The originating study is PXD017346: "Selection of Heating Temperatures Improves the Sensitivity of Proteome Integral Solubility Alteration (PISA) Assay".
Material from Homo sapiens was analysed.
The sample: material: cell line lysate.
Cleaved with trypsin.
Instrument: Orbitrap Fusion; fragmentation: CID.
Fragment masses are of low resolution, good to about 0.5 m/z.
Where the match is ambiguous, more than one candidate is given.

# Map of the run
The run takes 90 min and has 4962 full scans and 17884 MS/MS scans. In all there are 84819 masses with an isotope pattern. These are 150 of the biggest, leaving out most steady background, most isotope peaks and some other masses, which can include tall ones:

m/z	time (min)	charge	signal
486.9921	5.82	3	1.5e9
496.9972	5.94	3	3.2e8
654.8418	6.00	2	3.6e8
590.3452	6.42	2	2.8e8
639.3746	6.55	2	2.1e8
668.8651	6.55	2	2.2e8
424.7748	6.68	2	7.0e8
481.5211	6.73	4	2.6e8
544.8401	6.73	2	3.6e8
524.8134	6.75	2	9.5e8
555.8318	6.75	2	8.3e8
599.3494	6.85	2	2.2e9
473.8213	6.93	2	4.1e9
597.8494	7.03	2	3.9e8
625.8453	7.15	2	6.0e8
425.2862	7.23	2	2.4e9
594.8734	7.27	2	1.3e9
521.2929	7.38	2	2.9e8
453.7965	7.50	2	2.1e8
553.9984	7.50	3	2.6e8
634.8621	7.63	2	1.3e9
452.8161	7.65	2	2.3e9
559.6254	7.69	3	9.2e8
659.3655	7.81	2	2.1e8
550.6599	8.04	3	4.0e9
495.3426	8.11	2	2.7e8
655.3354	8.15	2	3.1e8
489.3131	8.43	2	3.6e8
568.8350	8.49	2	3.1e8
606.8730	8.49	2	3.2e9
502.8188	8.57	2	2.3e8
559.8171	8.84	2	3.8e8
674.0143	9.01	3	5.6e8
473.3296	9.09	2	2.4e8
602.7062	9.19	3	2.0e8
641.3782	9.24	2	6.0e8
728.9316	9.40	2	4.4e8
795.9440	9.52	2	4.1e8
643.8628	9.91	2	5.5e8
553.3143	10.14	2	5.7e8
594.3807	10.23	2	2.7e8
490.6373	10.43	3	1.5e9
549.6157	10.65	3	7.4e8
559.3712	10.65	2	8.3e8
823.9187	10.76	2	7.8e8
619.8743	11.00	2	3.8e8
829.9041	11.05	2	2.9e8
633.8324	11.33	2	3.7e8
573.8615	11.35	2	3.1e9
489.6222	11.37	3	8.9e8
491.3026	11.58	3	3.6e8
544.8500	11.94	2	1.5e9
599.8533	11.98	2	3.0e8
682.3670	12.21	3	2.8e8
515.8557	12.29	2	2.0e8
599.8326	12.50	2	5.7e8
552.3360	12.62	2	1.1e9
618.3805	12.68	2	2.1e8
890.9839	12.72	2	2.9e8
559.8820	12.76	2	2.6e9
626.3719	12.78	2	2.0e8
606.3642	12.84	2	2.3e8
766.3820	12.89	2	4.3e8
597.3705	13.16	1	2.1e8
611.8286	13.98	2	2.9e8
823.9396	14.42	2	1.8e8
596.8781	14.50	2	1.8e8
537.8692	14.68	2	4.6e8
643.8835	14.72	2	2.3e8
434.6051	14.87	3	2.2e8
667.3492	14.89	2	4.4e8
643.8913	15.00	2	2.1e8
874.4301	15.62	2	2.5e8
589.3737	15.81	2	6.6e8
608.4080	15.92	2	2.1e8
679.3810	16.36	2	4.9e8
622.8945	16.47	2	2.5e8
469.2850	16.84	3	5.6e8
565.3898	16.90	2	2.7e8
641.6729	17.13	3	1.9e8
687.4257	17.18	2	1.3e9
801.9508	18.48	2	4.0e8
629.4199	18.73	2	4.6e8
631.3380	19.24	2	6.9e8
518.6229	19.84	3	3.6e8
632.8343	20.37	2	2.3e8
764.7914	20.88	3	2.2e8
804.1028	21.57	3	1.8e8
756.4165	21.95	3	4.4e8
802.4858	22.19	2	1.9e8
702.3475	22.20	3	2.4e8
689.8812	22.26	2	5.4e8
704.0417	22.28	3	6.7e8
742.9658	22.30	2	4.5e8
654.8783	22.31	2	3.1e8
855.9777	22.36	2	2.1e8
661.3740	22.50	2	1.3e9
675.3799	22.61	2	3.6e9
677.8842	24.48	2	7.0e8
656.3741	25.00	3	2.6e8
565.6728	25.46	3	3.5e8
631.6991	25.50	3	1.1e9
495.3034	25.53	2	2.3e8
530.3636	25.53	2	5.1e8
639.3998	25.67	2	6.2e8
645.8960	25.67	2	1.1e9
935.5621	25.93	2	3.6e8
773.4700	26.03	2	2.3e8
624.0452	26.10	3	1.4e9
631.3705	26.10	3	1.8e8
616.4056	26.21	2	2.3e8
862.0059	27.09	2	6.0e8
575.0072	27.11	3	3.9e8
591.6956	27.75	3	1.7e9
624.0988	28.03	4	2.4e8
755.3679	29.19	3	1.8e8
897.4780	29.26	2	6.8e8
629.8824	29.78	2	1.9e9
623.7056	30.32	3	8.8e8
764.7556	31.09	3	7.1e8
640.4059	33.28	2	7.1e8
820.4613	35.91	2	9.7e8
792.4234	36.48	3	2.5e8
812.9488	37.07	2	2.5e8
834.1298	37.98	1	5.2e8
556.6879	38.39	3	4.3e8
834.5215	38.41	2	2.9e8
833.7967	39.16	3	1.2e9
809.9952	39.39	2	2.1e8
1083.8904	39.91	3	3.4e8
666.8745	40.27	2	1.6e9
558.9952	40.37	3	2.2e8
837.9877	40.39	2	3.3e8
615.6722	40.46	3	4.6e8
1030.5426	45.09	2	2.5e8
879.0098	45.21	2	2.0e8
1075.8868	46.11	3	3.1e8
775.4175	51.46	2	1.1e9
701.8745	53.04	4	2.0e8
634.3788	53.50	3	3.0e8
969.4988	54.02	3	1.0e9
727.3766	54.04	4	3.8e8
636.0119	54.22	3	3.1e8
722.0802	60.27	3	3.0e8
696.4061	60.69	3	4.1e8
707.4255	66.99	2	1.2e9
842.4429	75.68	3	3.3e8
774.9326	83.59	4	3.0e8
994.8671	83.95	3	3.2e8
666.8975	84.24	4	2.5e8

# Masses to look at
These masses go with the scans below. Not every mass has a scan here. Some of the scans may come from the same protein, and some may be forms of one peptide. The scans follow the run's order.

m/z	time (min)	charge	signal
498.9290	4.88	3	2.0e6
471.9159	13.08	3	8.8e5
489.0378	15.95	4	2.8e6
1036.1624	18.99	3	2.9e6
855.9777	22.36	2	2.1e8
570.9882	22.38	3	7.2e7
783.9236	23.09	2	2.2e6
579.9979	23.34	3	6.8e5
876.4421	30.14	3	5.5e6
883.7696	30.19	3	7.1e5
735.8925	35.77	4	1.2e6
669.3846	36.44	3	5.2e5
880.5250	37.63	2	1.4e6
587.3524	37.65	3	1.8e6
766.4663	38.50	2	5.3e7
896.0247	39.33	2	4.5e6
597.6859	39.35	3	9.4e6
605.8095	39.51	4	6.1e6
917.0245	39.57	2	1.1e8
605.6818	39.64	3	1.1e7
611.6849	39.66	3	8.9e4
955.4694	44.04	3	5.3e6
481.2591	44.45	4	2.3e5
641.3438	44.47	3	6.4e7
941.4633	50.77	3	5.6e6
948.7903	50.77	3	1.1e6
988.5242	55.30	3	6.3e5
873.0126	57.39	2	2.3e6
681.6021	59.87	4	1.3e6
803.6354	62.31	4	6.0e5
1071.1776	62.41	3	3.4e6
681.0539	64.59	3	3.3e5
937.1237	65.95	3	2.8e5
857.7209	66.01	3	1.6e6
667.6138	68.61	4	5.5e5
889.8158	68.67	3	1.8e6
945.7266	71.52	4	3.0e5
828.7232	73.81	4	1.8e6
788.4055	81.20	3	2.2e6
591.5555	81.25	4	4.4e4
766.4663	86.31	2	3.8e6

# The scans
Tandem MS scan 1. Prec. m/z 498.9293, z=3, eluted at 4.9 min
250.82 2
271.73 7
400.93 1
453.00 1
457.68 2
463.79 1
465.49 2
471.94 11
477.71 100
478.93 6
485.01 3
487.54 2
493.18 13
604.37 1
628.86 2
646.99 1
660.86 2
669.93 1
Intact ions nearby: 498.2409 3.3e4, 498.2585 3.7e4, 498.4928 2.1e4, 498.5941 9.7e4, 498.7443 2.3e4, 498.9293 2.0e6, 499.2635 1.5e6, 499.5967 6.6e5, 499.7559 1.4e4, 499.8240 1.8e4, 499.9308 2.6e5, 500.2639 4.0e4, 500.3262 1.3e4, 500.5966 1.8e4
ID: (+229.16)-RREEEM(+15.99)MIR
Confidence: 0.45
Other contenders: (+229.16)-RREEEMM(+15.99)IR, probability 0.40
From: Splicing factor, proline- and glutamine-rich (SFPQ, P23246)
Marked peaks for the leading candidate: 493.18 = prec-H2O^3; 271.73 = b2^2; 660.86 = b8^2; 465.49 = b5^2

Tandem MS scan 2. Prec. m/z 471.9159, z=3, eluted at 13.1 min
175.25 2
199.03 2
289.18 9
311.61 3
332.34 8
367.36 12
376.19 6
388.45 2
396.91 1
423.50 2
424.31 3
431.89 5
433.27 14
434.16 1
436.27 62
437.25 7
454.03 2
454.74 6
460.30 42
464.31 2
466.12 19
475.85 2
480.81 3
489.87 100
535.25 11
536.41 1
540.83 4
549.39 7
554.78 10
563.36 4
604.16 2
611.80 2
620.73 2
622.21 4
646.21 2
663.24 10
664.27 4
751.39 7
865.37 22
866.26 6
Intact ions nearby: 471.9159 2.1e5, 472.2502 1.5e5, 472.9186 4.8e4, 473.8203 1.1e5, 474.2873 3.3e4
ID: (+229.16)-YAASENIFNR
Confidence: 0.99
From: Serine/threonine-protein phosphatase 4 regulatory subunit 1 (PPP4R1, Q8TF05)
Marked peaks: 489.87 = b7^2; 436.27 = y3 or a2; 865.37 = b6; 466.12 = prec-H2O^3; 433.27 = b6^2; 367.36 = b5-H2O^2; 535.25 = b3; 663.24 = y5; 554.78 = b8-H2O^2 or b8-NH3^2; 289.18 = y2; 332.34 = y5^2; 549.39 = y4; 751.39 = b5; 866.26 = b6+i; 376.19 = b5^2; 622.21 = b4; 664.27 = y5+i; 563.36 = b8^2; 480.81 = b7-H2O^2; 424.31 = b6-H2O^2; 464.31 = b2; 475.85 = y8^2; 536.41 = b3+i

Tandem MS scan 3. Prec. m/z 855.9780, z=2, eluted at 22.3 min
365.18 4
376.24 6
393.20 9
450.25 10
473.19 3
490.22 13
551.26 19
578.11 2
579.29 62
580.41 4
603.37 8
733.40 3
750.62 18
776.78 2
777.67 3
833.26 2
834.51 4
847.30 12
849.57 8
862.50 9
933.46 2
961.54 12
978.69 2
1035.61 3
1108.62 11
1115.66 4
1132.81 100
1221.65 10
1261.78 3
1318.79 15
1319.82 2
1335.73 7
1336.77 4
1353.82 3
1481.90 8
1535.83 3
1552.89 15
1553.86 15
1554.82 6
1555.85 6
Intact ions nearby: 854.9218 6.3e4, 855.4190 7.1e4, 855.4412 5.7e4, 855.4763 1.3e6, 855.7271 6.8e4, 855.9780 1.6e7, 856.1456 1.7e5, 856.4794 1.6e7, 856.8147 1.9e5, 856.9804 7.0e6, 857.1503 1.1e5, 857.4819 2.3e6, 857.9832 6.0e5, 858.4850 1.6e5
ID: (+229.16)-YGEPGEVFINK(+229.16)
Confidence: 0.99
From: Splicing factor, proline- and glutamine-rich (SFPQ, P23246)
Marked peaks: 1132.81 = y8; 579.29 = b3; 551.26 = a3; 750.62 = y4; 1318.79 = y10; 490.22 = y2 or y6^2; 847.30 = prec-H2O^2; 961.54 = b7; 1108.62 = b8; 450.25 = b2; 1221.65 = b9; 862.50 = b6; 393.20 = b1; 603.37 = y3; 849.57 = y5; 1335.73 = b10; 376.24 = y1; 1115.66 = y8-NH3; 1336.77 = b10+i; 365.18 = a1; 834.51 = a6; 580.41 = b3+i; 733.40 = b5; 1035.61 = y7; 1261.78 = y9; 978.69 = y6; 1319.82 = y10+i

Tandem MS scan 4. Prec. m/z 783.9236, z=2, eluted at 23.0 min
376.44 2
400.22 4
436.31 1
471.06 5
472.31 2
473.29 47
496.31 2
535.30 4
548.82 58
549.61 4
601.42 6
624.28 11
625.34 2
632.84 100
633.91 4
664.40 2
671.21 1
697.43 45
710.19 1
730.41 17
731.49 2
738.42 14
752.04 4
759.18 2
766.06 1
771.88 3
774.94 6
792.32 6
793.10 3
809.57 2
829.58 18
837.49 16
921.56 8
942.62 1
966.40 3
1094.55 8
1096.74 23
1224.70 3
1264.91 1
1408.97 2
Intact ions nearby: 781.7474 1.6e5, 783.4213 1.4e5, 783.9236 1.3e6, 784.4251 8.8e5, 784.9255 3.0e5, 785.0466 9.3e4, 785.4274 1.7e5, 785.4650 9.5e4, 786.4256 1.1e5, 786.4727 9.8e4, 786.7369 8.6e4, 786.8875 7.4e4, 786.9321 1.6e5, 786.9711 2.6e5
ID: (+42.01)-MEPAPGLVEQPK(+229.16)
Confidence: 0.99
From: Probable inactive tRNA-specific adenosine deaminase-like protein 3 (ADAT3, Q96EY9)
Marked peaks: 632.84 = y10^2; 548.82 = y8^2; 473.29 = y2; 697.43 = y11^2; 1096.74 = y8; 829.58 = y5; 730.41 = y4; 837.49 = b8; 738.42 = b7; 624.28 = y10-H2O^2 or y10-NH3^2; 1094.55 = b10; 601.42 = y3; 774.94 = prec-H2O^2; 471.06 = b4; 400.22 = b3; 966.40 = b9; 376.44 = y1; 731.49 = y4+i

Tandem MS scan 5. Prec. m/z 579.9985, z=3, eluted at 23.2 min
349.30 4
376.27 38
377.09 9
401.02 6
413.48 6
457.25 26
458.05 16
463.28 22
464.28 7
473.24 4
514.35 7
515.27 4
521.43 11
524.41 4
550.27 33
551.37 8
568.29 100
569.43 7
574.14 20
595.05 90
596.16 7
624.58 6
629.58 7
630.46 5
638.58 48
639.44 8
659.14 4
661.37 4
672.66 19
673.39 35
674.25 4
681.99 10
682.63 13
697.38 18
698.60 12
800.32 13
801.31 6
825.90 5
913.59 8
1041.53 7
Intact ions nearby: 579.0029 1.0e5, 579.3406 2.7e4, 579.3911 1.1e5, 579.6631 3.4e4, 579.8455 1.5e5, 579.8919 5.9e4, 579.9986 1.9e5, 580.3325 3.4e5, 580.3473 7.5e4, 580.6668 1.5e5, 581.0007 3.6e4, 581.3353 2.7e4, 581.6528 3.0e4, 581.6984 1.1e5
ID: (+229.16)-ALQEELQFSSK(+229.16)
Confidence: 0.99
From: Rho guanine nucleotide exchange factor 18 (ARHGEF18, Q6ZSZ5)
Marked peaks: 595.05 = b8^2; 638.58 = b9^2; 376.27 = y1; 550.27 = y3; 457.25 = b6^2; 463.28 = y2; 574.14 = prec-H2O^3; 697.38 = y4; 800.32 = b5; 521.43 = b7^2; 681.99 = b10^2; 377.09 = y1+i; 913.59 = b6; 551.37 = y3+i; 464.28 = y2+i; 514.35 = a3; 1041.53 = b7; 413.48 = y5^2; 801.31 = b5+i; 349.30 = y4^2; 524.41 = b3-H2O

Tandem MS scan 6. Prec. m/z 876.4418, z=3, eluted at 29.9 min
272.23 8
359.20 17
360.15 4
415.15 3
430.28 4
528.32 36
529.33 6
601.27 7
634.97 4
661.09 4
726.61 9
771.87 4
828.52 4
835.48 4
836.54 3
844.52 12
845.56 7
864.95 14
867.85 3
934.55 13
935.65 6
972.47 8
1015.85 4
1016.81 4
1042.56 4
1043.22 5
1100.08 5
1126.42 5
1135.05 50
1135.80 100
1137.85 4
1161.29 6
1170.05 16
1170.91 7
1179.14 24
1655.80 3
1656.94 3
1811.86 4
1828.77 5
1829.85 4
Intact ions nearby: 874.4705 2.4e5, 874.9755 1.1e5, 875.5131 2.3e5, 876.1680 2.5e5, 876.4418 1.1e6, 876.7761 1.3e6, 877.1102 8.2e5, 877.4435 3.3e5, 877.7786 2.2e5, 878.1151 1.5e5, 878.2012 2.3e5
ID: (+229.16)-GQIPPLVTTDC(+57.02)MIQDQGNASPR
Confidence: 0.99
From: Protein transport protein Sec24D (SEC24D, O94855)
Marked peaks: 1135.05 = b19^2; 528.32 = b3; 359.20 = y3; 1170.05 = b20-H2O^2 or b20-NH3^2; 934.55 = b7; 844.52 = y8; 272.23 = y2; 972.47 = y9; 845.56 = y8+i; 601.27 = y6; 529.33 = b3+i; 935.65 = b7+i; 835.48 = b6; 360.15 = y3+i; 828.52 = b13^2; 430.28 = y4; 771.87 = b12^2; 1042.56 = b17^2; 1656.94 = b13+i; 415.15 = b2; 1655.80 = b13

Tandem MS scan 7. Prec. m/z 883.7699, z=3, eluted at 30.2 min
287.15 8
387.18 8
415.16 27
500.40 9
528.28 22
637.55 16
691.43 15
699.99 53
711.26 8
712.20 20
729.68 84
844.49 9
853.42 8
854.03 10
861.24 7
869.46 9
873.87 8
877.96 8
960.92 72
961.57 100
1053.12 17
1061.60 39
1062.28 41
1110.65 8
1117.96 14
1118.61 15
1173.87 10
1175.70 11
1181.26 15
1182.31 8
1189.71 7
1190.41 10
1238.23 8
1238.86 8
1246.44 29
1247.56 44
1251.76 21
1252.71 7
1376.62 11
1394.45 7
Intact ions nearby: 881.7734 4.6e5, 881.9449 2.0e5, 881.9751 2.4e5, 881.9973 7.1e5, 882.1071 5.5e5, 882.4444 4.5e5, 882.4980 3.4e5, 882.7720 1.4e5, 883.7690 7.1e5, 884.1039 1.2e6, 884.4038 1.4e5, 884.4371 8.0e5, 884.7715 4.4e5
ID: unassigned

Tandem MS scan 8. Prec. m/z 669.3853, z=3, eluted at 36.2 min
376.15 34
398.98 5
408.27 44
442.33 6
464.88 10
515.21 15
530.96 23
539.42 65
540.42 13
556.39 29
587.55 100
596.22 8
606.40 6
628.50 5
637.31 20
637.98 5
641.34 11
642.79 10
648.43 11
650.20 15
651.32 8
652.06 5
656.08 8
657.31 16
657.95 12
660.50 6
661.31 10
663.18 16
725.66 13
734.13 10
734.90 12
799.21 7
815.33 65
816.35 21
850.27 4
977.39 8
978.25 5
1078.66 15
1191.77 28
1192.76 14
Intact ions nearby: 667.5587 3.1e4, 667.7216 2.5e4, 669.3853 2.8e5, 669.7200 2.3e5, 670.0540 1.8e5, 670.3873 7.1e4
ID: (+229.16)-VLNLPPNTIM(+15.99)EYK(+229.16)
Confidence: 0.99
From: Eukaryotic translation initiation factor 4E type 2 (EIF4E2, O60573)
Marked peaks: 587.55 = b9-H2O^2; 539.42 = y2; 815.33 = y4; 408.27 = y4^2; 376.15 = y1; 556.39 = b3; 1191.77 = b9; 530.96 = b8-H2O^2; 816.35 = y4+i; 1078.66 = b8; 515.21 = y6^2; 1192.76 = b9+i; 540.42 = y2+i; 725.66 = b11-H2O^2 or y10^2; 734.90 = b11^2; 464.88 = y5^2; 596.22 = b9^2; 660.50 = y9-H2O^2; 442.33 = b2

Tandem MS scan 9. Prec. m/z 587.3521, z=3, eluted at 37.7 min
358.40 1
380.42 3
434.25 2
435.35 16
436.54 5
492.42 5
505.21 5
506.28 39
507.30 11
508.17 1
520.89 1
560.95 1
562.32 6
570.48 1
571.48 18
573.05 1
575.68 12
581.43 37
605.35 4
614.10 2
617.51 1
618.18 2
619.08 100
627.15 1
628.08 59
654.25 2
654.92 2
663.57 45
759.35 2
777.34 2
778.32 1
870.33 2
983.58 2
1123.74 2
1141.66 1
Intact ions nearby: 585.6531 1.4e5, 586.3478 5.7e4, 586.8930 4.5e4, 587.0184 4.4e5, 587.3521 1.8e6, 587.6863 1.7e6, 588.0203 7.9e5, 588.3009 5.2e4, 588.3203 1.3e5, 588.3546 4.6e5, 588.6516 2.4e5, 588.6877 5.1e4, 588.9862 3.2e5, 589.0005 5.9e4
ID: (+229.16)-IEVANLNGTSRK(+229.16)
Confidence: 0.90
From: Low-density lipoprotein receptor-related protein 5 (LRP5, O75197)
Marked peaks: 619.08 = y3; 581.43 = prec-H2O^3; 571.48 = b9^2 or b3; 435.35 = b6^2; 562.32 = b9-H2O^2; 492.42 = b7^2; 983.58 = b7

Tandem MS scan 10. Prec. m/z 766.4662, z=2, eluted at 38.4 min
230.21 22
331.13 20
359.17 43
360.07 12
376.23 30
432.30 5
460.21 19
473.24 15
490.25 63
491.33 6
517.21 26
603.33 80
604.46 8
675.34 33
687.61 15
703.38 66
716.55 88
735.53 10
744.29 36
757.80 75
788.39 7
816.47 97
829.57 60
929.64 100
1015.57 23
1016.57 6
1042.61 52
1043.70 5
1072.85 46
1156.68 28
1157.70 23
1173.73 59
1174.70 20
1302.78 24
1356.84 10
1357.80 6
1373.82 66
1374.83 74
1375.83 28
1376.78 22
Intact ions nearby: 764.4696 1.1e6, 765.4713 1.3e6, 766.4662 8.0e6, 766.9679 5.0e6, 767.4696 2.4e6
ID: (+229.16)-ETGWLLLNK(+229.16)
Confidence: 0.99
From: Cadherin-3 (CDH3, P22223)
Marked peaks: 929.64 = b6; 816.47 = b5; 716.55 = y4; 603.33 = y3; 757.80 = prec-H2O^2; 703.38 = b4; 490.25 = y2; 829.57 = y5; 1173.73 = y8; 1042.61 = b7; 1072.85 = y7; 359.17 = b1; 376.23 = y1; 1156.68 = b8; 517.21 = b3; 1015.57 = y6; 1157.70 = b8+i; 1174.70 = y8+i; 331.13 = a1; 460.21 = b2; 473.24 = y2-NH3; 360.07 = b1+i; 604.46 = y3+i; 788.39 = a5; 491.33 = y2+i; 1016.57 = y6+i; 432.30 = a2; 1043.70 = b7+i

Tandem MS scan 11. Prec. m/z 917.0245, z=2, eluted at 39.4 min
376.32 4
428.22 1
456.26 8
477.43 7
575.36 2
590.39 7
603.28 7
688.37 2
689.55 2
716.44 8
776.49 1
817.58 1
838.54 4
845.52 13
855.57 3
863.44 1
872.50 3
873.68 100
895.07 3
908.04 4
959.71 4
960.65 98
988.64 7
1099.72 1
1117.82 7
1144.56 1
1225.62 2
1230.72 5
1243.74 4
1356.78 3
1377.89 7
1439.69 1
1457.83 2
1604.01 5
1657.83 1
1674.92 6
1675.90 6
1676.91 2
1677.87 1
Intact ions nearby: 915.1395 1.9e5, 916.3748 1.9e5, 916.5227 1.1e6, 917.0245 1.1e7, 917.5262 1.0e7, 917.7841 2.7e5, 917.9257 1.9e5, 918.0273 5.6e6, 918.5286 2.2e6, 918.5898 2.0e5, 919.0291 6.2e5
ID: (+229.16)-PEFLEDPSVLTK(+229.16)
Confidence: 0.99
From: Lamina-associated polypeptide 2, isoform alpha (TMPO, P42166)
Marked peaks: 873.68 = y6; 960.65 = b6; 845.52 = b5; 456.26 = b2; 716.44 = b4; 590.39 = y3; 988.64 = y7; 1117.82 = y8; 603.28 = b3; 1377.89 = y10; 477.43 = y2; 1230.72 = y9; 908.04 = prec-H2O^2; 376.32 = y1; 1243.74 = b9; 1356.78 = b10; 855.57 = y6-H2O; 1225.62 = b9-H2O; 689.55 = y4; 575.36 = a3; 1457.83 = b11; 1144.56 = b8; 776.49 = y5; 1099.72 = y8-H2O

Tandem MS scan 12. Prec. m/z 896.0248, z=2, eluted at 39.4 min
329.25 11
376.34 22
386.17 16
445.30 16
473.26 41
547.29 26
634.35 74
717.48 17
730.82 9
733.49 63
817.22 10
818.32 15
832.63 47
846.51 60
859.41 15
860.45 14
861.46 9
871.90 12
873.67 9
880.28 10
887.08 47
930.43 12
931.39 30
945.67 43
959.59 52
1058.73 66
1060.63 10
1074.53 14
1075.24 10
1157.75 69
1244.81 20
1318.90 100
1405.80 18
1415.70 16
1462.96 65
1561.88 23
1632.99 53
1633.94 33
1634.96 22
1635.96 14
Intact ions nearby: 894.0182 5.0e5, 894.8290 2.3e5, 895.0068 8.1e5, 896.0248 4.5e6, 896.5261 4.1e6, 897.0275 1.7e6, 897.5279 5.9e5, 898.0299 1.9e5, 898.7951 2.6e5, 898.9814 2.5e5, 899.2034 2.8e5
ID: (+229.16)-VGSPFELVVSGNK(+229.16)
Confidence: 0.99
From: CD109 antigen (CD109, Q6YHK3)
Marked peaks: 1318.90 = y10; 634.35 = y4; 1157.75 = b9; 1058.73 = b8; 1462.96 = y12; 733.49 = y5; 846.51 = b6; 959.59 = b7; 832.63 = y6; 887.08 = prec-H2O^2; 945.67 = y7; 473.26 = b3; 547.29 = y3; 376.34 = y1; 1244.81 = b10; 1405.80 = y11; 717.48 = b5; 445.30 = a3; 1415.70 = b12; 386.17 = b2; 1074.53 = y8; 329.25 = b1

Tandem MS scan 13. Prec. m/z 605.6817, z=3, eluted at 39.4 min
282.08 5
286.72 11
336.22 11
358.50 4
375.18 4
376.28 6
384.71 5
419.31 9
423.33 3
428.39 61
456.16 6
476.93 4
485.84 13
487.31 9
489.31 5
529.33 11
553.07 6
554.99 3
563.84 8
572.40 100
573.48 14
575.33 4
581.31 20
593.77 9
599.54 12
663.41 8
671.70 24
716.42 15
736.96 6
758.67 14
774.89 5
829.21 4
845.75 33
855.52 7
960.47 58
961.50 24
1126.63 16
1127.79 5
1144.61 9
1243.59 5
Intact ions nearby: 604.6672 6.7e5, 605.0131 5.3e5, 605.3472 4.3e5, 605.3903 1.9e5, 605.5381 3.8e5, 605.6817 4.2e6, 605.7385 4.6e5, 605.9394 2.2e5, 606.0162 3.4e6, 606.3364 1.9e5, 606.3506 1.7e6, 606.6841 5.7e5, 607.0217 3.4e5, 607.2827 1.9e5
Against scan 11, the neutral mass is about 18.01 Da lighter. Shared peaks include scan 11's b2, b4, b6, b8, b9 and y1. Shifted by that mass: that scan's y3 to 572.40, y5 to 758.67, y6 to 855.52.
ID: (+229.16)-PEFLEDPSVLT(-18.01)K(+229.16)
Confidence: 0.85
From: Lamina-associated polypeptide 2, isoform alpha (TMPO, P42166)
Marked peaks: 572.40 = y3; 428.39 = y6^2; 960.47 = b6; 961.50 = b6+i; 1126.63 = b8-H2O; 716.42 = b4; 758.67 = y5; 573.48 = y3+i; 485.84 = y7^2; 336.22 = y4^2; 286.72 = y3^2; 529.33 = b7^2; 419.31 = y6-H2O^2; 1144.61 = b8; 563.84 = b8-H2O^2; 855.52 = y6; 456.16 = b2; 376.28 = y1; 1127.79 = b8-H2O+i; 1243.59 = b9; 575.33 = a3; 476.93 = y7-H2O^2; 423.33 = b5^2

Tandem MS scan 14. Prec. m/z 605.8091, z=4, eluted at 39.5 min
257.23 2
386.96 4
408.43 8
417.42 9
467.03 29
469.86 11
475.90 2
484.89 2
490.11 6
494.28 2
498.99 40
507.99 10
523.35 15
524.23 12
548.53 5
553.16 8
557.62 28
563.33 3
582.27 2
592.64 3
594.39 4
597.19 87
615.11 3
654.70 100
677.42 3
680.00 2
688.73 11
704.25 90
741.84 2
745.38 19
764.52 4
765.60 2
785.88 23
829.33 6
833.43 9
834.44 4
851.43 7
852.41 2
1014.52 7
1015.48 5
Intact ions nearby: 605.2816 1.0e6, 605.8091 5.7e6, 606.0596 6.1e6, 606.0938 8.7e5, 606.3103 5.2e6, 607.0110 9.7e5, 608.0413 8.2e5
ID: (+229.16)-GLYGGSSYVDFLC(+57.02)C(+57.02)VHK(+229.16)
Confidence: 0.99
From: Protein transport protein Sec24D (SEC24D, O94855)
Marked peaks: 654.70 = y8^2; 704.25 = y9^2; 597.19 = y7^2; 498.99 = b8-H2O^2; 467.03 = y5^2; 557.62 = b9^2; 785.88 = y10^2; 523.35 = y6^2; 688.73 = b11^2; 469.86 = y9^3; 507.99 = b8^2; 833.43 = b7-H2O; 553.16 = y11^3; 1014.52 = b8; 851.43 = b7; 548.53 = b9-H2O^2; 1015.48 = b8+i; 834.44 = b7-H2O+i; 386.96 = y4^2; 764.52 = b6; 594.39 = y3-H2O; 677.42 = b5; 615.11 = b10^2; 563.33 = b3; 852.41 = b7+i; 257.23 = y2^2; 582.27 = y12^3; 765.60 = b6+i

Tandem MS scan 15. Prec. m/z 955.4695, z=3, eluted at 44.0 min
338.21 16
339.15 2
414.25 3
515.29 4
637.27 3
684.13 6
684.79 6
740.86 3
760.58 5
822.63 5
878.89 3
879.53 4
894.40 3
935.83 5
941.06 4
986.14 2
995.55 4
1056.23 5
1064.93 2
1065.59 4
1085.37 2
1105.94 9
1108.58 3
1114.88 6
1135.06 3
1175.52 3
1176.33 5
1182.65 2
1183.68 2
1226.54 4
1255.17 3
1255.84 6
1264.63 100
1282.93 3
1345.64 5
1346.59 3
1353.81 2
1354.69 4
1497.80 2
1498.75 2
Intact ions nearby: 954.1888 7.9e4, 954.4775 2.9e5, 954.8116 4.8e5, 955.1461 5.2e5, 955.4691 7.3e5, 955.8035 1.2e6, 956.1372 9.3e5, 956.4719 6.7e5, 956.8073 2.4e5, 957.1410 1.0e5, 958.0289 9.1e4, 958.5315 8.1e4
ID: (+229.16)-ALTPQC(+57.02)GSGEDLYILTGTVPSDYR + a sodium ion in place of a proton (+21.982 Da) (site open)
Confidence: 0.40
From: Endonuclease domain-containing 1 protein (ENDOD1, O94919), if the peptide is right
Marked peaks: 338.21 = y2; 1105.94 = b19-H2O^2; 822.63 = b13^2; 1345.64 = b23^2; 1056.23 = b18-H2O^2; 515.29 = b3; 995.55 = y9; 1255.17 = b22-H2O^2; 878.89 = b14^2; 1282.93 = y23^2; 894.40 = y8; 1175.52 = y21^2; 1108.58 = y10; 637.27 = y5; 414.25 = b2; 1497.80 = y13; 1064.93 = b18^2; 1498.75 = y13+i

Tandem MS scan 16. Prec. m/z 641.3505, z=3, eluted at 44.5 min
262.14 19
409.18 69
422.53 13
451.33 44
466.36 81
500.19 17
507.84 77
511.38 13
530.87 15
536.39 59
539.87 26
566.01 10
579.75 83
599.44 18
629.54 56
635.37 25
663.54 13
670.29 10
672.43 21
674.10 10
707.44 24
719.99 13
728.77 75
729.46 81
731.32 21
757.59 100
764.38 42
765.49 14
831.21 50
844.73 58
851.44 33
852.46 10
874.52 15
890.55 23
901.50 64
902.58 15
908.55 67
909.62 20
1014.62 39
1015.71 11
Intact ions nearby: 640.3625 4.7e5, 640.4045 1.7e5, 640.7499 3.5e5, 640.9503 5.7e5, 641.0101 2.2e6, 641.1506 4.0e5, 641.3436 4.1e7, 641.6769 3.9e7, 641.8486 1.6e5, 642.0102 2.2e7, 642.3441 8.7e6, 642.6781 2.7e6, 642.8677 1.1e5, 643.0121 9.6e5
ID: (+229.16)-MALEGIGIGSGQLGFSR
Confidence: 0.99
From: Epsin-3 (EPN3, Q9H201)
Marked peaks: 757.59 = b14^2; 579.75 = b10^2; 466.36 = y4; 507.84 = b8^2; 728.77 = b13^2; 409.18 = y3; 908.55 = y9; 901.50 = b7; 536.39 = b9^2; 844.73 = b6; 831.21 = b15^2; 764.38 = y7; 1014.62 = b8; 851.44 = y8; 539.87 = y11^2; 635.37 = prec-H2O^3; 707.44 = y6; 731.32 = b5; 672.43 = b12^2; 909.62 = y9+i; 262.14 = y2; 599.44 = b11-H2O^2; 530.87 = y11-H2O^2; 874.52 = b16^2; 902.58 = b7+i; 765.49 = y7+i; 663.54 = b12-H2O^2; 511.38 = y10^2; 719.99 = b13-H2O^2; 1015.71 = b8+i; 852.46 = y8+i

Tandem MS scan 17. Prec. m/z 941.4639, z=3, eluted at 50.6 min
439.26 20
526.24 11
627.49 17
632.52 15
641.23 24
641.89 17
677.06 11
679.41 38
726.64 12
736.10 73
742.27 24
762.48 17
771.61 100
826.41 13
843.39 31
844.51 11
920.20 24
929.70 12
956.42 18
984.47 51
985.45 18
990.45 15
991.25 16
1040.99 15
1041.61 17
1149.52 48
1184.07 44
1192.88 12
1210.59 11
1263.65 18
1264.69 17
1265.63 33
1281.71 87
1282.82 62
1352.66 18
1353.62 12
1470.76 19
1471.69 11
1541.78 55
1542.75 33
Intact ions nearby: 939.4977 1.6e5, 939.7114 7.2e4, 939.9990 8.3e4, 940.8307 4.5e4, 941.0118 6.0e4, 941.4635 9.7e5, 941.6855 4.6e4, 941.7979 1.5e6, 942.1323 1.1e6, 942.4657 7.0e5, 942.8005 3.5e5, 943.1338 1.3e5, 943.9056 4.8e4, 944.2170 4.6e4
ID: (+229.16)-TSTFC(+57.02)GTPEFLAPEVLTDTSYTR
Confidence: 0.99
From: Serine/threonine-protein kinase N1 (PKN1, Q16512)
Marked peaks: 771.61 = b12^2; 1281.71 = y11; 736.10 = b11^2; 1282.82 = y11+i; 1541.78 = b12; 984.47 = b7; 1149.52 = b19^2; 679.41 = b10^2; 1542.75 = b12+i; 843.39 = y7; 742.27 = y6; 641.23 = y11^2; 920.20 = y16^2; 439.26 = y3; 1470.76 = b11; 956.42 = y8; 1263.65 = y11-H2O; 1352.66 = y12; 985.45 = b7+i; 1264.69 = y11-H2O+i; 627.49 = y5; 762.48 = b12-H2O^2; 990.45 = b16^2 or y18-NH3^2; 632.52 = y11-H2O^2; 1040.99 = b17^2; 826.41 = b5; 1192.88 = b20^2; 1353.62 = y12+i; 1471.69 = b11+i; 526.24 = y4; 844.51 = y7+i; 677.06 = y12^2; 1210.59 = b9

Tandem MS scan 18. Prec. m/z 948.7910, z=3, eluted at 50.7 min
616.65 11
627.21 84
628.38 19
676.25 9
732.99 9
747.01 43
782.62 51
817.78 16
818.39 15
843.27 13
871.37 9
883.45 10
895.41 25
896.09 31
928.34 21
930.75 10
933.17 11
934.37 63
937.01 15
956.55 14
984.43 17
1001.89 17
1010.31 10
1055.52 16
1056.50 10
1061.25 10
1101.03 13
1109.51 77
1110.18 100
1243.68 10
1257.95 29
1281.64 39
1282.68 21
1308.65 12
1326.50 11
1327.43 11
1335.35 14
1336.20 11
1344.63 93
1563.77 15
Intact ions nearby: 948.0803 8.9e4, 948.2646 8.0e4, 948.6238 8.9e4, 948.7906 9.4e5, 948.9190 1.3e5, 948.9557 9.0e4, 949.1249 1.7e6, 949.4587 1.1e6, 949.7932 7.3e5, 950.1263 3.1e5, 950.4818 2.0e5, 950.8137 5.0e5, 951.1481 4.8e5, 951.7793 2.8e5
ID: (+229.16)-TSTFC(+57.02)GTPEFLAPEVLTDTSYTR plus a sodium ion in place of a proton (+21.982 Da), site not determined
Confidence: 0.40
From: Serine/threonine-protein kinase N1 (PKN1, Q16512), if the peptide is right
Marked peaks: 627.21 = y5; 1109.51 = b18^2; 782.62 = b12^2; 747.01 = b11^2; 1281.64 = y11; 1257.95 = y22^2; 895.41 = b14^2; 1282.68 = y11+i; 628.38 = y5+i; 984.43 = b7; 1055.52 = y9; 1563.77 = b12; 956.55 = y8; 843.27 = y7; 883.45 = b6; 930.75 = y16^2; 1056.50 = y9+i; 1010.31 = y18^2

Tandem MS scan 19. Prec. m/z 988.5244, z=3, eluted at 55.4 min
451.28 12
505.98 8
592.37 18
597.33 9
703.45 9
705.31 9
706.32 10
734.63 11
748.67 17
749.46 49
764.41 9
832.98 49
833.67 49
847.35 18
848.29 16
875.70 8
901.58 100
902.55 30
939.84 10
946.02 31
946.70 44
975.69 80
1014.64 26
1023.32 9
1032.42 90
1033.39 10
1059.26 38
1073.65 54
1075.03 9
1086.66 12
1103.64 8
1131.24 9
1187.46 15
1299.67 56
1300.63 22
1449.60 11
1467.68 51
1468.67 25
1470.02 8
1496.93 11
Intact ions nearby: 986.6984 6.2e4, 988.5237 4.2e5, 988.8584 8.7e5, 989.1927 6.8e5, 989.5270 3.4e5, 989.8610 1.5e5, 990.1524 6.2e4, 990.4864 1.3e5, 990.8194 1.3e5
ID: (+229.16)-C(+57.02)LEAGSPEPEPAPWQALPVLSEK(+229.16)
Confidence: 0.90
From: Probable inactive tRNA-specific adenosine deaminase-like protein 3 (ADAT3, Q96EY9)
Marked peaks: 901.58 = y6; 1032.42 = b17^2; 975.69 = b16^2; 1299.67 = b10; 1073.65 = b8; 1467.68 = b12; 832.98 = y13^2; 1059.26 = y17^2; 946.02 = y15^2; 902.55 = y6+i; 1014.64 = y7; 1468.67 = b12+i; 1300.63 = b10+i; 592.37 = y3; 847.35 = b6; 451.28 = y6^2; 734.63 = b12^2; 1496.93 = y11; 939.84 = b15^2; 703.45 = b4; 705.31 = y4; 1131.24 = y19^2; 875.70 = b14^2

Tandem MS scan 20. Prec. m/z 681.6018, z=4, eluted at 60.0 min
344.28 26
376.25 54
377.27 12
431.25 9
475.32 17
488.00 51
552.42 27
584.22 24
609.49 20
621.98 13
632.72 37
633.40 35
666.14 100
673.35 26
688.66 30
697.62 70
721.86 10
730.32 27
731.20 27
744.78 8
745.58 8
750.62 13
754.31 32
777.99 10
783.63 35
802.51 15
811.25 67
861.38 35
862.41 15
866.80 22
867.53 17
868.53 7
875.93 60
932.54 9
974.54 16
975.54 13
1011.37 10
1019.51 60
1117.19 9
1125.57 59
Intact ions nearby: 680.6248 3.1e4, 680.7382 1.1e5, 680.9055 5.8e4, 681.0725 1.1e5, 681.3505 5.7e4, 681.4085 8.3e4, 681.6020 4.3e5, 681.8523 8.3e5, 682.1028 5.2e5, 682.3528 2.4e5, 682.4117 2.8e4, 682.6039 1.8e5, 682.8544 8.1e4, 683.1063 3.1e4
ID: (+229.16)-ELEEMIENLEPHIDDPDVK(+229.16)
Confidence: 0.99
From: Serine/threonine-protein phosphatase 4 regulatory subunit 1 (PPP4R1, Q8TF05)
Marked peaks: 666.14 = b9^2; 697.62 = y10^2; 811.25 = y12^2; 875.93 = y13^2; 376.25 = y1; 632.72 = y9^2; 861.38 = b5; 754.31 = y11^2; 552.42 = b7^2; 730.32 = b4; 344.28 = y4^2; 584.22 = y13^3 or y8^2; 609.49 = b8^2; 475.32 = y2; 974.54 = b6; 862.41 = b5+i; 802.51 = y5; 621.98 = y14^3; 377.27 = y1+i; 431.25 = b5^2

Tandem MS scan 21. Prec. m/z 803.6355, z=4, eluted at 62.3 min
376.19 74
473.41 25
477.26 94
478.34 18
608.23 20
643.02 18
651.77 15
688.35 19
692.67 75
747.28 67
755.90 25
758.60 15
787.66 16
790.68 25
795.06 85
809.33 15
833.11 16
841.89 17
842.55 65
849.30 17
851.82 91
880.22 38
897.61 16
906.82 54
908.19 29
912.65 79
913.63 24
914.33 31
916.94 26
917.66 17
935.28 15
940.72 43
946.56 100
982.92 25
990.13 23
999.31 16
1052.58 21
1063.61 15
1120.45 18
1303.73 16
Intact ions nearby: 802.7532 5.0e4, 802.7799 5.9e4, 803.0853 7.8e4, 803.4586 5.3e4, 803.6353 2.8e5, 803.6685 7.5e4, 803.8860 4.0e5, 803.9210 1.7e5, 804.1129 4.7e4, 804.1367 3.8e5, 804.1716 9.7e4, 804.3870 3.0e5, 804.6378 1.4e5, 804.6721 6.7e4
ID: (+229.16)-STYLGDWYSVNWMEDSDVEDLTK(+229.16)
Confidence: 0.90
From: Legumain (LGMN, Q99538)
Marked peaks: 477.26 = y2; 851.82 = b12^2; 376.19 = y1; 842.55 = b12-H2O^2; 916.94 = b13^2; 755.90 = y11^2; 990.13 = y15-H2O^2; 1052.58 = b7; 688.35 = y4-NH3; 478.34 = y2+i; 999.31 = y15^2; 758.60 = b11^2; 651.77 = b9^2

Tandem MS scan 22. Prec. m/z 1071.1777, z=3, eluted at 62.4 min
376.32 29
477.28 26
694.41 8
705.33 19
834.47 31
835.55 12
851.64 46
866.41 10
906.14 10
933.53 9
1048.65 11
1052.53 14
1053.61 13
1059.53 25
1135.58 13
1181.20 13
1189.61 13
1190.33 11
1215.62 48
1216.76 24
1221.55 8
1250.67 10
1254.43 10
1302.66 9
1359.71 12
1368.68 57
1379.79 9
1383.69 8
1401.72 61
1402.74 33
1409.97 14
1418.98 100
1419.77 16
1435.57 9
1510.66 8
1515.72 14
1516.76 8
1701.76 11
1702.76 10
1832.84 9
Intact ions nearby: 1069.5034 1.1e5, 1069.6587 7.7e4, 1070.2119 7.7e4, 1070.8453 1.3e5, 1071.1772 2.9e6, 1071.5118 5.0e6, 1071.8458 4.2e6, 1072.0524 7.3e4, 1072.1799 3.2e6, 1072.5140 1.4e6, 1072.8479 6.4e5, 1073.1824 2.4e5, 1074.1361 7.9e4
Same neutral mass as scan 21, in a different charge state and at about the same time. The peaks in common include that scan's b7, b12^2, y1 and y2.
ID: (+229.16)-STYLGDWYSVNWMEDSDVEDLTK(+229.16)
Confidence: 0.99
From: Legumain (LGMN, Q99538)
Marked peaks: 1418.98 = b22^2; 1401.72 = b10; 1215.62 = b8; 851.64 = b12^2; 1402.74 = b10+i; 834.47 = y5; 376.32 = y1; 477.28 = y2; 1216.76 = b8+i; 705.33 = y4; 1515.72 = b11; 1052.53 = b7; 1189.61 = b18^2; 1135.58 = y8; 835.55 = y5+i; 1701.76 = b12; 1048.65 = y7; 1254.43 = b19^2; 866.41 = b6; 1250.67 = y9; 906.14 = y13^2; 1702.76 = b12+i; 1379.79 = y10; 1832.84 = b13; 1302.66 = b9 or b20-H2O^2; 933.53 = y6; 694.41 = b4; 1516.76 = b11+i; 1510.66 = y11; 1383.69 = b10-H2O

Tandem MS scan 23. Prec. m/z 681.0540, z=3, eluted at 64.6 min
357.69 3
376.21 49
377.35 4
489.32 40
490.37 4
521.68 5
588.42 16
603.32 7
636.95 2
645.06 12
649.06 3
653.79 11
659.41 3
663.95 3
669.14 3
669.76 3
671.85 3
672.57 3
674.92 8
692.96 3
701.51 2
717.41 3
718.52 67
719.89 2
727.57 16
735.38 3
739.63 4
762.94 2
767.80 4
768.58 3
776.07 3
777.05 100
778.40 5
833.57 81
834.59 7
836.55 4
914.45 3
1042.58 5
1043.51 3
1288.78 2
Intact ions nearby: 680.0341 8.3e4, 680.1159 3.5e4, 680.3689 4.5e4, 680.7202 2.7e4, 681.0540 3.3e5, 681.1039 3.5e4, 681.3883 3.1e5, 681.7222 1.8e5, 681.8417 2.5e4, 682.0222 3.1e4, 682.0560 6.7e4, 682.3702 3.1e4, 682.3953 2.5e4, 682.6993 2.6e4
ID: (+229.16)-LEMPDNLYTFVLK(+229.16)
Confidence: 0.98
From: SH2B adapter protein 3 (SH2B3, Q9UQQ2)
Marked peaks: 777.05 = b11^2; 833.57 = b12^2; 718.52 = b10-H2O^2; 376.21 = y1; 489.32 = y2; 727.57 = b10^2; 588.42 = y3; 645.06 = b9-H2O^2; 653.79 = b9^2; 674.92 = prec-H2O^3; 1042.58 = b7; 521.68 = b7^2; 377.35 = y1+i; 490.37 = y2+i; 836.55 = y5; 717.41 = y4-H2O; 671.85 = y9^2; 735.38 = y4; 1043.51 = b7+i; 719.89 = y10^2

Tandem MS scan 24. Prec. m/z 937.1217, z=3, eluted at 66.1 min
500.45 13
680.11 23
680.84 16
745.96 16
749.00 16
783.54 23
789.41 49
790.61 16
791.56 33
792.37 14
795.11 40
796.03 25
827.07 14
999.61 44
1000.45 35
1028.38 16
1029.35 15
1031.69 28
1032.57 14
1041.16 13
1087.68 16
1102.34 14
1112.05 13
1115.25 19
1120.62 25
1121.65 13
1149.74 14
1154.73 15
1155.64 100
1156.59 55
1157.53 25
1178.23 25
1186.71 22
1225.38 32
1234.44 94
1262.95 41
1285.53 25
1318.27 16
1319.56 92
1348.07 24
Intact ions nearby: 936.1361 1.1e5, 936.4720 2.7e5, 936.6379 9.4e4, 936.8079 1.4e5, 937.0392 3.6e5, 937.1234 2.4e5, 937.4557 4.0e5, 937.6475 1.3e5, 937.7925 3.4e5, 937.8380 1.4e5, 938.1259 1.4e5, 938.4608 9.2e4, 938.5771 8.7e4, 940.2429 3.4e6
ID: (+229.16)-SLAC(+57.02)QPISFSGFGAEDDDLGGLGLGP
Confidence: 0.60
From: DNA polymerase delta subunit 2 (POLD2, P49005), if the peptide is right
Marked peaks: 1234.44 = b22^2; 1319.56 = b24^2; 789.41 = b5; 999.61 = b7; 1262.95 = b23^2; 1000.45 = b7+i; 791.56 = b13^2; 1225.38 = b22-H2O^2; 1120.62 = b19^2; 1285.53 = y14; 1348.07 = b25^2; 1028.38 = y11; 790.61 = b5+i; 827.07 = b14^2; 500.45 = b7^2

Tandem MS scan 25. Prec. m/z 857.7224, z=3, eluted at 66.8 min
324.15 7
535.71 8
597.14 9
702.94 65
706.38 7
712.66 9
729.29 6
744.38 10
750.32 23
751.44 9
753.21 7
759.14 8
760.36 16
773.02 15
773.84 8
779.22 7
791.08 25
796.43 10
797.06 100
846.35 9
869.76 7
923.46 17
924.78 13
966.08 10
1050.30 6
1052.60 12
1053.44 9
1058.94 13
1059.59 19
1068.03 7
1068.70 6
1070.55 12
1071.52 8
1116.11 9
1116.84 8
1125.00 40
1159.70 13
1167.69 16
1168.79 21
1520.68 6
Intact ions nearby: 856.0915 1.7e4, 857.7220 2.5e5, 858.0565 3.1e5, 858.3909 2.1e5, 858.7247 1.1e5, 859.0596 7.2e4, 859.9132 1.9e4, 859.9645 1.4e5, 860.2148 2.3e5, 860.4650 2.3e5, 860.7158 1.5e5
ID: (+229.16)-EDGSFSAFGNYDPSGSTWLSAF
Confidence: 0.60
From: CD109 antigen (CD109, Q6YHK3), if the peptide is right
Marked peaks: 702.94 = b11^2; 1125.00 = b19^2; 923.46 = b7; 760.36 = b12^2; 1167.69 = y11; 1058.94 = b18-H2O^2; 924.78 = b16^2; 1070.55 = b8; 1052.60 = y10; 966.08 = b17-H2O^2; 1053.44 = y10+i; 1071.52 = b8+i; 535.71 = b8^2; 324.15 = y3; 706.38 = y6-H2O; 1068.03 = b18^2

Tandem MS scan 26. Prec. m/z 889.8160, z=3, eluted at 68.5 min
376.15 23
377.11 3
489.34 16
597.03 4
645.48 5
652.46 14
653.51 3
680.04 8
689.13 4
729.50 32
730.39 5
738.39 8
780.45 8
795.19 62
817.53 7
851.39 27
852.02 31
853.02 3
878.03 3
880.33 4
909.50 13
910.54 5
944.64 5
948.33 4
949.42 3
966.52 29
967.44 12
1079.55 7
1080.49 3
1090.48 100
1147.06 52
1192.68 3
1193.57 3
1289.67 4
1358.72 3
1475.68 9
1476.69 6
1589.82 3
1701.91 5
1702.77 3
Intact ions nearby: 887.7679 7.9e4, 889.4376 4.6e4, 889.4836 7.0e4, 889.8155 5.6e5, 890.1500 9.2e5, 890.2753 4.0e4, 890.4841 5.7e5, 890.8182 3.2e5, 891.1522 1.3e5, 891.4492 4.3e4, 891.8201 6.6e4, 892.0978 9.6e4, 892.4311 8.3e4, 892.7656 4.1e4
ID: (+229.16)-EAQTLC(+57.02)DELSVLIGEQYLK(+229.16)
Confidence: 0.99
From: Microtubule-actin cross-linking factor 1, isoforms 1/2/3/4/5 (MACF1, Q9UPN3)
Marked peaks: 1090.48 = b17^2; 795.19 = b12^2; 1147.06 = b18^2; 729.50 = b11-H2O^2; 966.52 = y6; 851.39 = b13^2; 376.15 = y1; 489.34 = y2; 652.46 = y3; 909.50 = y5; 967.44 = y6+i; 1475.68 = b11; 780.45 = y4; 738.39 = b11^2; 680.04 = b10-H2O^2; 1079.55 = y7; 1476.69 = b11+i; 1701.91 = b13; 910.54 = y5+i; 944.64 = b15^2; 645.48 = b9^2; 1289.67 = b9; 597.03 = y8^2; 377.11 = y1+i; 1080.49 = y7+i; 1702.77 = b13+i; 1192.68 = y8; 653.51 = y3+i; 1358.72 = b10-H2O

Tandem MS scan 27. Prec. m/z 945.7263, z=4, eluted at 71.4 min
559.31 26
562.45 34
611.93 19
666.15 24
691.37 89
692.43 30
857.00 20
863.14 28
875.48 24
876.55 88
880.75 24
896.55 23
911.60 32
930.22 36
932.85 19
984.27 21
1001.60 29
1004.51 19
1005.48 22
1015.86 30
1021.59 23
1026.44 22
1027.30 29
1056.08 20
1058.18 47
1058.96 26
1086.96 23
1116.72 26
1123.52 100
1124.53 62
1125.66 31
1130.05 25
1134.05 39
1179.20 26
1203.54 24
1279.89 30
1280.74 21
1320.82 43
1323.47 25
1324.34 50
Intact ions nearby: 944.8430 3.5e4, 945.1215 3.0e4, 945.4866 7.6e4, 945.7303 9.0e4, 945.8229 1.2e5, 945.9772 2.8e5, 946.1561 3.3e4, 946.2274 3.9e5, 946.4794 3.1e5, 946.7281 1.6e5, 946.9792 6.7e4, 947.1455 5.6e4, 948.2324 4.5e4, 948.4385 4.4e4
ID: (+229.16)-GQLYPFSLSSDVQVATFTLTNSAPMTQSFQER
Confidence: 0.60
From: Endonuclease domain-containing 1 protein (ENDOD1, O94919), if the peptide is right
Marked peaks: 1123.52 = y9; 691.37 = b4; 1124.53 = y9+i; 562.45 = y9^2; 692.43 = b4+i; 1279.89 = y23^2; 1015.86 = y18^2; 1323.47 = y24^2; 666.15 = y5; 1026.44 = y8; 1005.48 = b7-NH3; 1056.08 = y19-H2O^2; 1004.51 = b7-H2O

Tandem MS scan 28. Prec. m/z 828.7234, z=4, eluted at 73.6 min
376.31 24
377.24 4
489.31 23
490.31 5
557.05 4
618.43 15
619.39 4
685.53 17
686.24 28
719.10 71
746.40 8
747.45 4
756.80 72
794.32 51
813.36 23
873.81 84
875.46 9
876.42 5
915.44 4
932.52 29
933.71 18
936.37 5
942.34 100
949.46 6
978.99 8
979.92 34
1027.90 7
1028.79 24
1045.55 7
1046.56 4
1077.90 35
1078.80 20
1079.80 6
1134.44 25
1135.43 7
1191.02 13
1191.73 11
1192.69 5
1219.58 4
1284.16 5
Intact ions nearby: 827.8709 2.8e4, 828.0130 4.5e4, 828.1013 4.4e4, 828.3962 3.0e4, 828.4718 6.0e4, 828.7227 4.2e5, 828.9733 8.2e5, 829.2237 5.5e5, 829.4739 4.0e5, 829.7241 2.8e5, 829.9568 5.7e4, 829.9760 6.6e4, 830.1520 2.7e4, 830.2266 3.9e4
ID: (+229.16)-LLTQLHYC(+57.02)ESTGIPLVVIIGEQELK(+229.16)
Confidence: 0.99
From: Histidine--tRNA ligase, mitochondrial (HARS2, P49590)
Marked peaks: 873.81 = b13^2; 1077.90 = b17^2; 932.52 = y6; 1134.44 = b18^2; 376.31 = y1; 489.31 = y2; 933.71 = y6+i; 685.53 = b4 or b9-H2O^2; 618.43 = y3; 1191.02 = b19^2; 875.46 = y5; 746.40 = y4; 978.99 = b15^2; 1045.55 = y7; 876.42 = y5+i; 490.31 = y2+i; 1284.16 = b21^2; 619.39 = y3+i; 747.45 = y4+i; 377.24 = y1+i; 1046.56 = y7+i; 915.44 = y6-NH3

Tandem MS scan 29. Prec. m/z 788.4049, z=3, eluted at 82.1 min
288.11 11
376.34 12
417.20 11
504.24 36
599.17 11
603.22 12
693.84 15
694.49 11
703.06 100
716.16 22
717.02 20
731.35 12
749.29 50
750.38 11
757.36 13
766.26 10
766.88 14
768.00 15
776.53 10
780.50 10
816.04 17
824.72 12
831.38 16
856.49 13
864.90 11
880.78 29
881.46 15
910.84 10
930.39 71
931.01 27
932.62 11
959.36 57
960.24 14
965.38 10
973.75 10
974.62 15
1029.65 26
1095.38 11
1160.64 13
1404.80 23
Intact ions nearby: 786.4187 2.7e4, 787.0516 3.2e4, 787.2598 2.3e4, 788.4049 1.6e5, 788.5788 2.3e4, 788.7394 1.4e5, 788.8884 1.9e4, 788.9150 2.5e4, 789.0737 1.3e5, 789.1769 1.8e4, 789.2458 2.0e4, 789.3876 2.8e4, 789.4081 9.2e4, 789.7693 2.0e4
ID: (+229.16)-DDASMPLPFDLTDIVSELR
Confidence: 0.99
From: Alpha-ketoglutarate-dependent dioxygenase FTO (FTO, Q9C0B1)
Marked peaks: 703.06 = y12^2; 930.39 = b15^2; 959.36 = b7; 749.29 = b5; 504.24 = y4; 880.78 = b14^2; 1029.65 = b17-H2O^2; 1404.80 = y12; 716.16 = b11^2 or y6; 831.38 = y7; 693.84 = y12-H2O^2; 960.24 = b7+i; 766.88 = b12^2; 1160.64 = y10; 603.22 = y5; 824.72 = b13^2; 731.35 = b5-H2O; 1095.38 = b18^2; 288.11 = y2; 417.20 = y3; 932.62 = y8; 750.38 = b5+i; 973.75 = b16^2

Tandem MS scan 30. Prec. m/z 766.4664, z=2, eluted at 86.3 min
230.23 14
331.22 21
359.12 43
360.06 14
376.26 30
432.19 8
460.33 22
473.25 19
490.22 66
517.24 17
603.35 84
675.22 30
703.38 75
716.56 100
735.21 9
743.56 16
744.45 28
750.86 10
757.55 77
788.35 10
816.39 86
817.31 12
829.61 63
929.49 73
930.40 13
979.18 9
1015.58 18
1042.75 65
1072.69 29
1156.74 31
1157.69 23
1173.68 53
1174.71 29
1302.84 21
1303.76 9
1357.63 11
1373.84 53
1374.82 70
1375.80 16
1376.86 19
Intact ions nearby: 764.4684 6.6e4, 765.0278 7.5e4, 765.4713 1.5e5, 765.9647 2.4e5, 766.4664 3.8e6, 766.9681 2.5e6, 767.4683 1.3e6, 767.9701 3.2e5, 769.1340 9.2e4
Same precursor as scan 10, but 48 min later. Recurring here: that scan's y1, y2, y3, y4, y5, y6, y7 and y8.
ID: (+229.16)-ETGWLLLNK(+229.16)
Confidence: 0.99
From: Cadherin-3 (CDH3, P22223)
Marked peaks: 716.56 = y4; 816.39 = b5; 603.35 = y3; 757.55 = prec-H2O^2; 703.38 = b4; 929.49 = b6; 490.22 = y2; 1042.75 = b7; 829.61 = y5; 1173.68 = y8; 359.12 = b1; 1156.74 = b8; 376.26 = y1; 1072.69 = y7; 1174.71 = y8+i; 1157.69 = b8+i; 460.33 = b2; 331.22 = a1; 473.25 = y2-NH3; 1015.58 = y6; 517.24 = b3; 360.06 = b1+i; 930.40 = b6+i; 817.31 = b5+i; 432.19 = a2

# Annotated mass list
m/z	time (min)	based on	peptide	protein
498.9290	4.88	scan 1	(+229.16)-RREEEM(+15.99)MIR (site uncertain)	SFPQ
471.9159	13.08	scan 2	(+229.16)-YAASENIFNR	PPP4R1
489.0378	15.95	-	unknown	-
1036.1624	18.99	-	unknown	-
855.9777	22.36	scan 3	(+229.16)-YGEPGEVFINK(+229.16)	SFPQ
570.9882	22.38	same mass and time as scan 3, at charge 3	(+229.16)-YGEPGEVFINK(+229.16)	SFPQ
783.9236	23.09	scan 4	(+42.01)-MEPAPGLVEQPK(+229.16)	ADAT3
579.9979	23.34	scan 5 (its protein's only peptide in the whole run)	(+229.16)-ALQEELQFSSK(+229.16)	ARHGEF18 (rests on one peptide)
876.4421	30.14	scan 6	(+229.16)-GQIPPLVTTDC(+57.02)MIQDQGNASPR	SEC24D
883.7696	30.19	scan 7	unknown	-
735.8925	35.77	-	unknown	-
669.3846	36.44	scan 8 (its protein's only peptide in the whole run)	(+229.16)-VLNLPPNTIM(+15.99)EYK(+229.16)	EIF4E2 (rests on one peptide)
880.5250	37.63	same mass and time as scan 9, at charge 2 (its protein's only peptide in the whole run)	(+229.16)-IEVANLNGTSRK(+229.16)	LRP5 (rests on one peptide)
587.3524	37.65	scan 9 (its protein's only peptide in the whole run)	(+229.16)-IEVANLNGTSRK(+229.16)	LRP5 (rests on one peptide)
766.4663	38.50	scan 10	(+229.16)-ETGWLLLNK(+229.16)	CDH3
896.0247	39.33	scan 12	(+229.16)-VGSPFELVVSGNK(+229.16)	CD109
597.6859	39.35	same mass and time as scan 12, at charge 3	(+229.16)-VGSPFELVVSGNK(+229.16)	CD109
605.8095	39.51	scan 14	(+229.16)-GLYGGSSYVDFLC(+57.02)C(+57.02)VHK(+229.16)	SEC24D
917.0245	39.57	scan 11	(+229.16)-PEFLEDPSVLTK(+229.16)	TMPO
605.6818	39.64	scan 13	(+229.16)-PEFLEDPSVLT(-18.01)K(+229.16)	TMPO
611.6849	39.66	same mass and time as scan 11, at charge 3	(+229.16)-PEFLEDPSVLTK(+229.16)	TMPO
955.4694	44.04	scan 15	(+229.16)-ALTPQC(+57.02)GSGEDLYILTGTVPSDYR with a sodium ion in place of a proton (+21.982 Da); the site is not settled (only a guess)	ENDOD1, if the peptide is right
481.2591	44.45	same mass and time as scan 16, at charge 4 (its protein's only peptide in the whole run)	(+229.16)-MALEGIGIGSGQLGFSR	EPN3 (rests on one peptide)
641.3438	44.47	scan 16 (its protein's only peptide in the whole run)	(+229.16)-MALEGIGIGSGQLGFSR	EPN3 (rests on one peptide)
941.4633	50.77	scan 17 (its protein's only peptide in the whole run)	(+229.16)-TSTFC(+57.02)GTPEFLAPEVLTDTSYTR	PKN1 (rests on one peptide)
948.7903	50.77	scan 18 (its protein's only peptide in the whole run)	(+229.16)-TSTFC(+57.02)GTPEFLAPEVLTDTSYTR, carrying a sodium ion in place of a proton (+21.982 Da) at an undetermined site (only a guess)	PKN1, if the peptide is right (rests on one peptide)
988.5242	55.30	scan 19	(+229.16)-C(+57.02)LEAGSPEPEPAPWQALPVLSEK(+229.16)	ADAT3
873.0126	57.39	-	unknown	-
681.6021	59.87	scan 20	(+229.16)-ELEEMIENLEPHIDDPDVK(+229.16)	PPP4R1
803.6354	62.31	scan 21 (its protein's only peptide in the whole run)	(+229.16)-STYLGDWYSVNWMEDSDVEDLTK(+229.16)	LGMN (rests on one peptide)
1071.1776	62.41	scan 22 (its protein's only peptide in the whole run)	(+229.16)-STYLGDWYSVNWMEDSDVEDLTK(+229.16)	LGMN (rests on one peptide)
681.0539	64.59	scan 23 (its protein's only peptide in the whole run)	(+229.16)-LEMPDNLYTFVLK(+229.16)	SH2B3 (rests on one peptide)
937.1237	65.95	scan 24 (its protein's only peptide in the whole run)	(+229.16)-SLAC(+57.02)QPISFSGFGAEDDDLGGLGLGP (uncertain)	POLD2, if the peptide is right (rests on one peptide)
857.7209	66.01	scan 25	(+229.16)-EDGSFSAFGNYDPSGSTWLSAF (uncertain)	CD109, if the peptide is right
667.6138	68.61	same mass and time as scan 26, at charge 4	(+229.16)-EAQTLC(+57.02)DELSVLIGEQYLK(+229.16)	MACF1
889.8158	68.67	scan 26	(+229.16)-EAQTLC(+57.02)DELSVLIGEQYLK(+229.16)	MACF1
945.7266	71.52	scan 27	(+229.16)-GQLYPFSLSSDVQVATFTLTNSAPMTQSFQER (uncertain)	ENDOD1, if the peptide is right
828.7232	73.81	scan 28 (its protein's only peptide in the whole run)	(+229.16)-LLTQLHYC(+57.02)ESTGIPLVVIIGEQELK(+229.16)	HARS2 (rests on one peptide)
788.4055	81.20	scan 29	(+229.16)-DDASMPLPFDLTDIVSELR	FTO
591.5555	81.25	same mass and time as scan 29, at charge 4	(+229.16)-DDASMPLPFDLTDIVSELR	FTO
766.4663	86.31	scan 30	(+229.16)-ETGWLLLNK(+229.16)	CDH3

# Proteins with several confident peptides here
- Scans 1 and 3: 2 peptides of Splicing factor, proline- and glutamine-rich (SFPQ, P23246). These scans cover residues 320-330 and 573-581 of its 707 residues.
- Scans 2 and 20: 2 peptides of Serine/threonine-protein phosphatase 4 regulatory subunit 1 (PPP4R1, Q8TF05). These scans cover residues 54-63 and 506-524 of its 950 residues.
- Scans 4 and 19: 2 peptides of Probable inactive tRNA-specific adenosine deaminase-like protein 3 (ADAT3, Q96EY9). These scans cover residues 1-35 of its 351 residues.
- Scans 6 and 14: 2 peptides of Protein transport protein Sec24D (SEC24D, O94855). These scans cover residues 289-310 and 1009-1025 of its 1032 residues.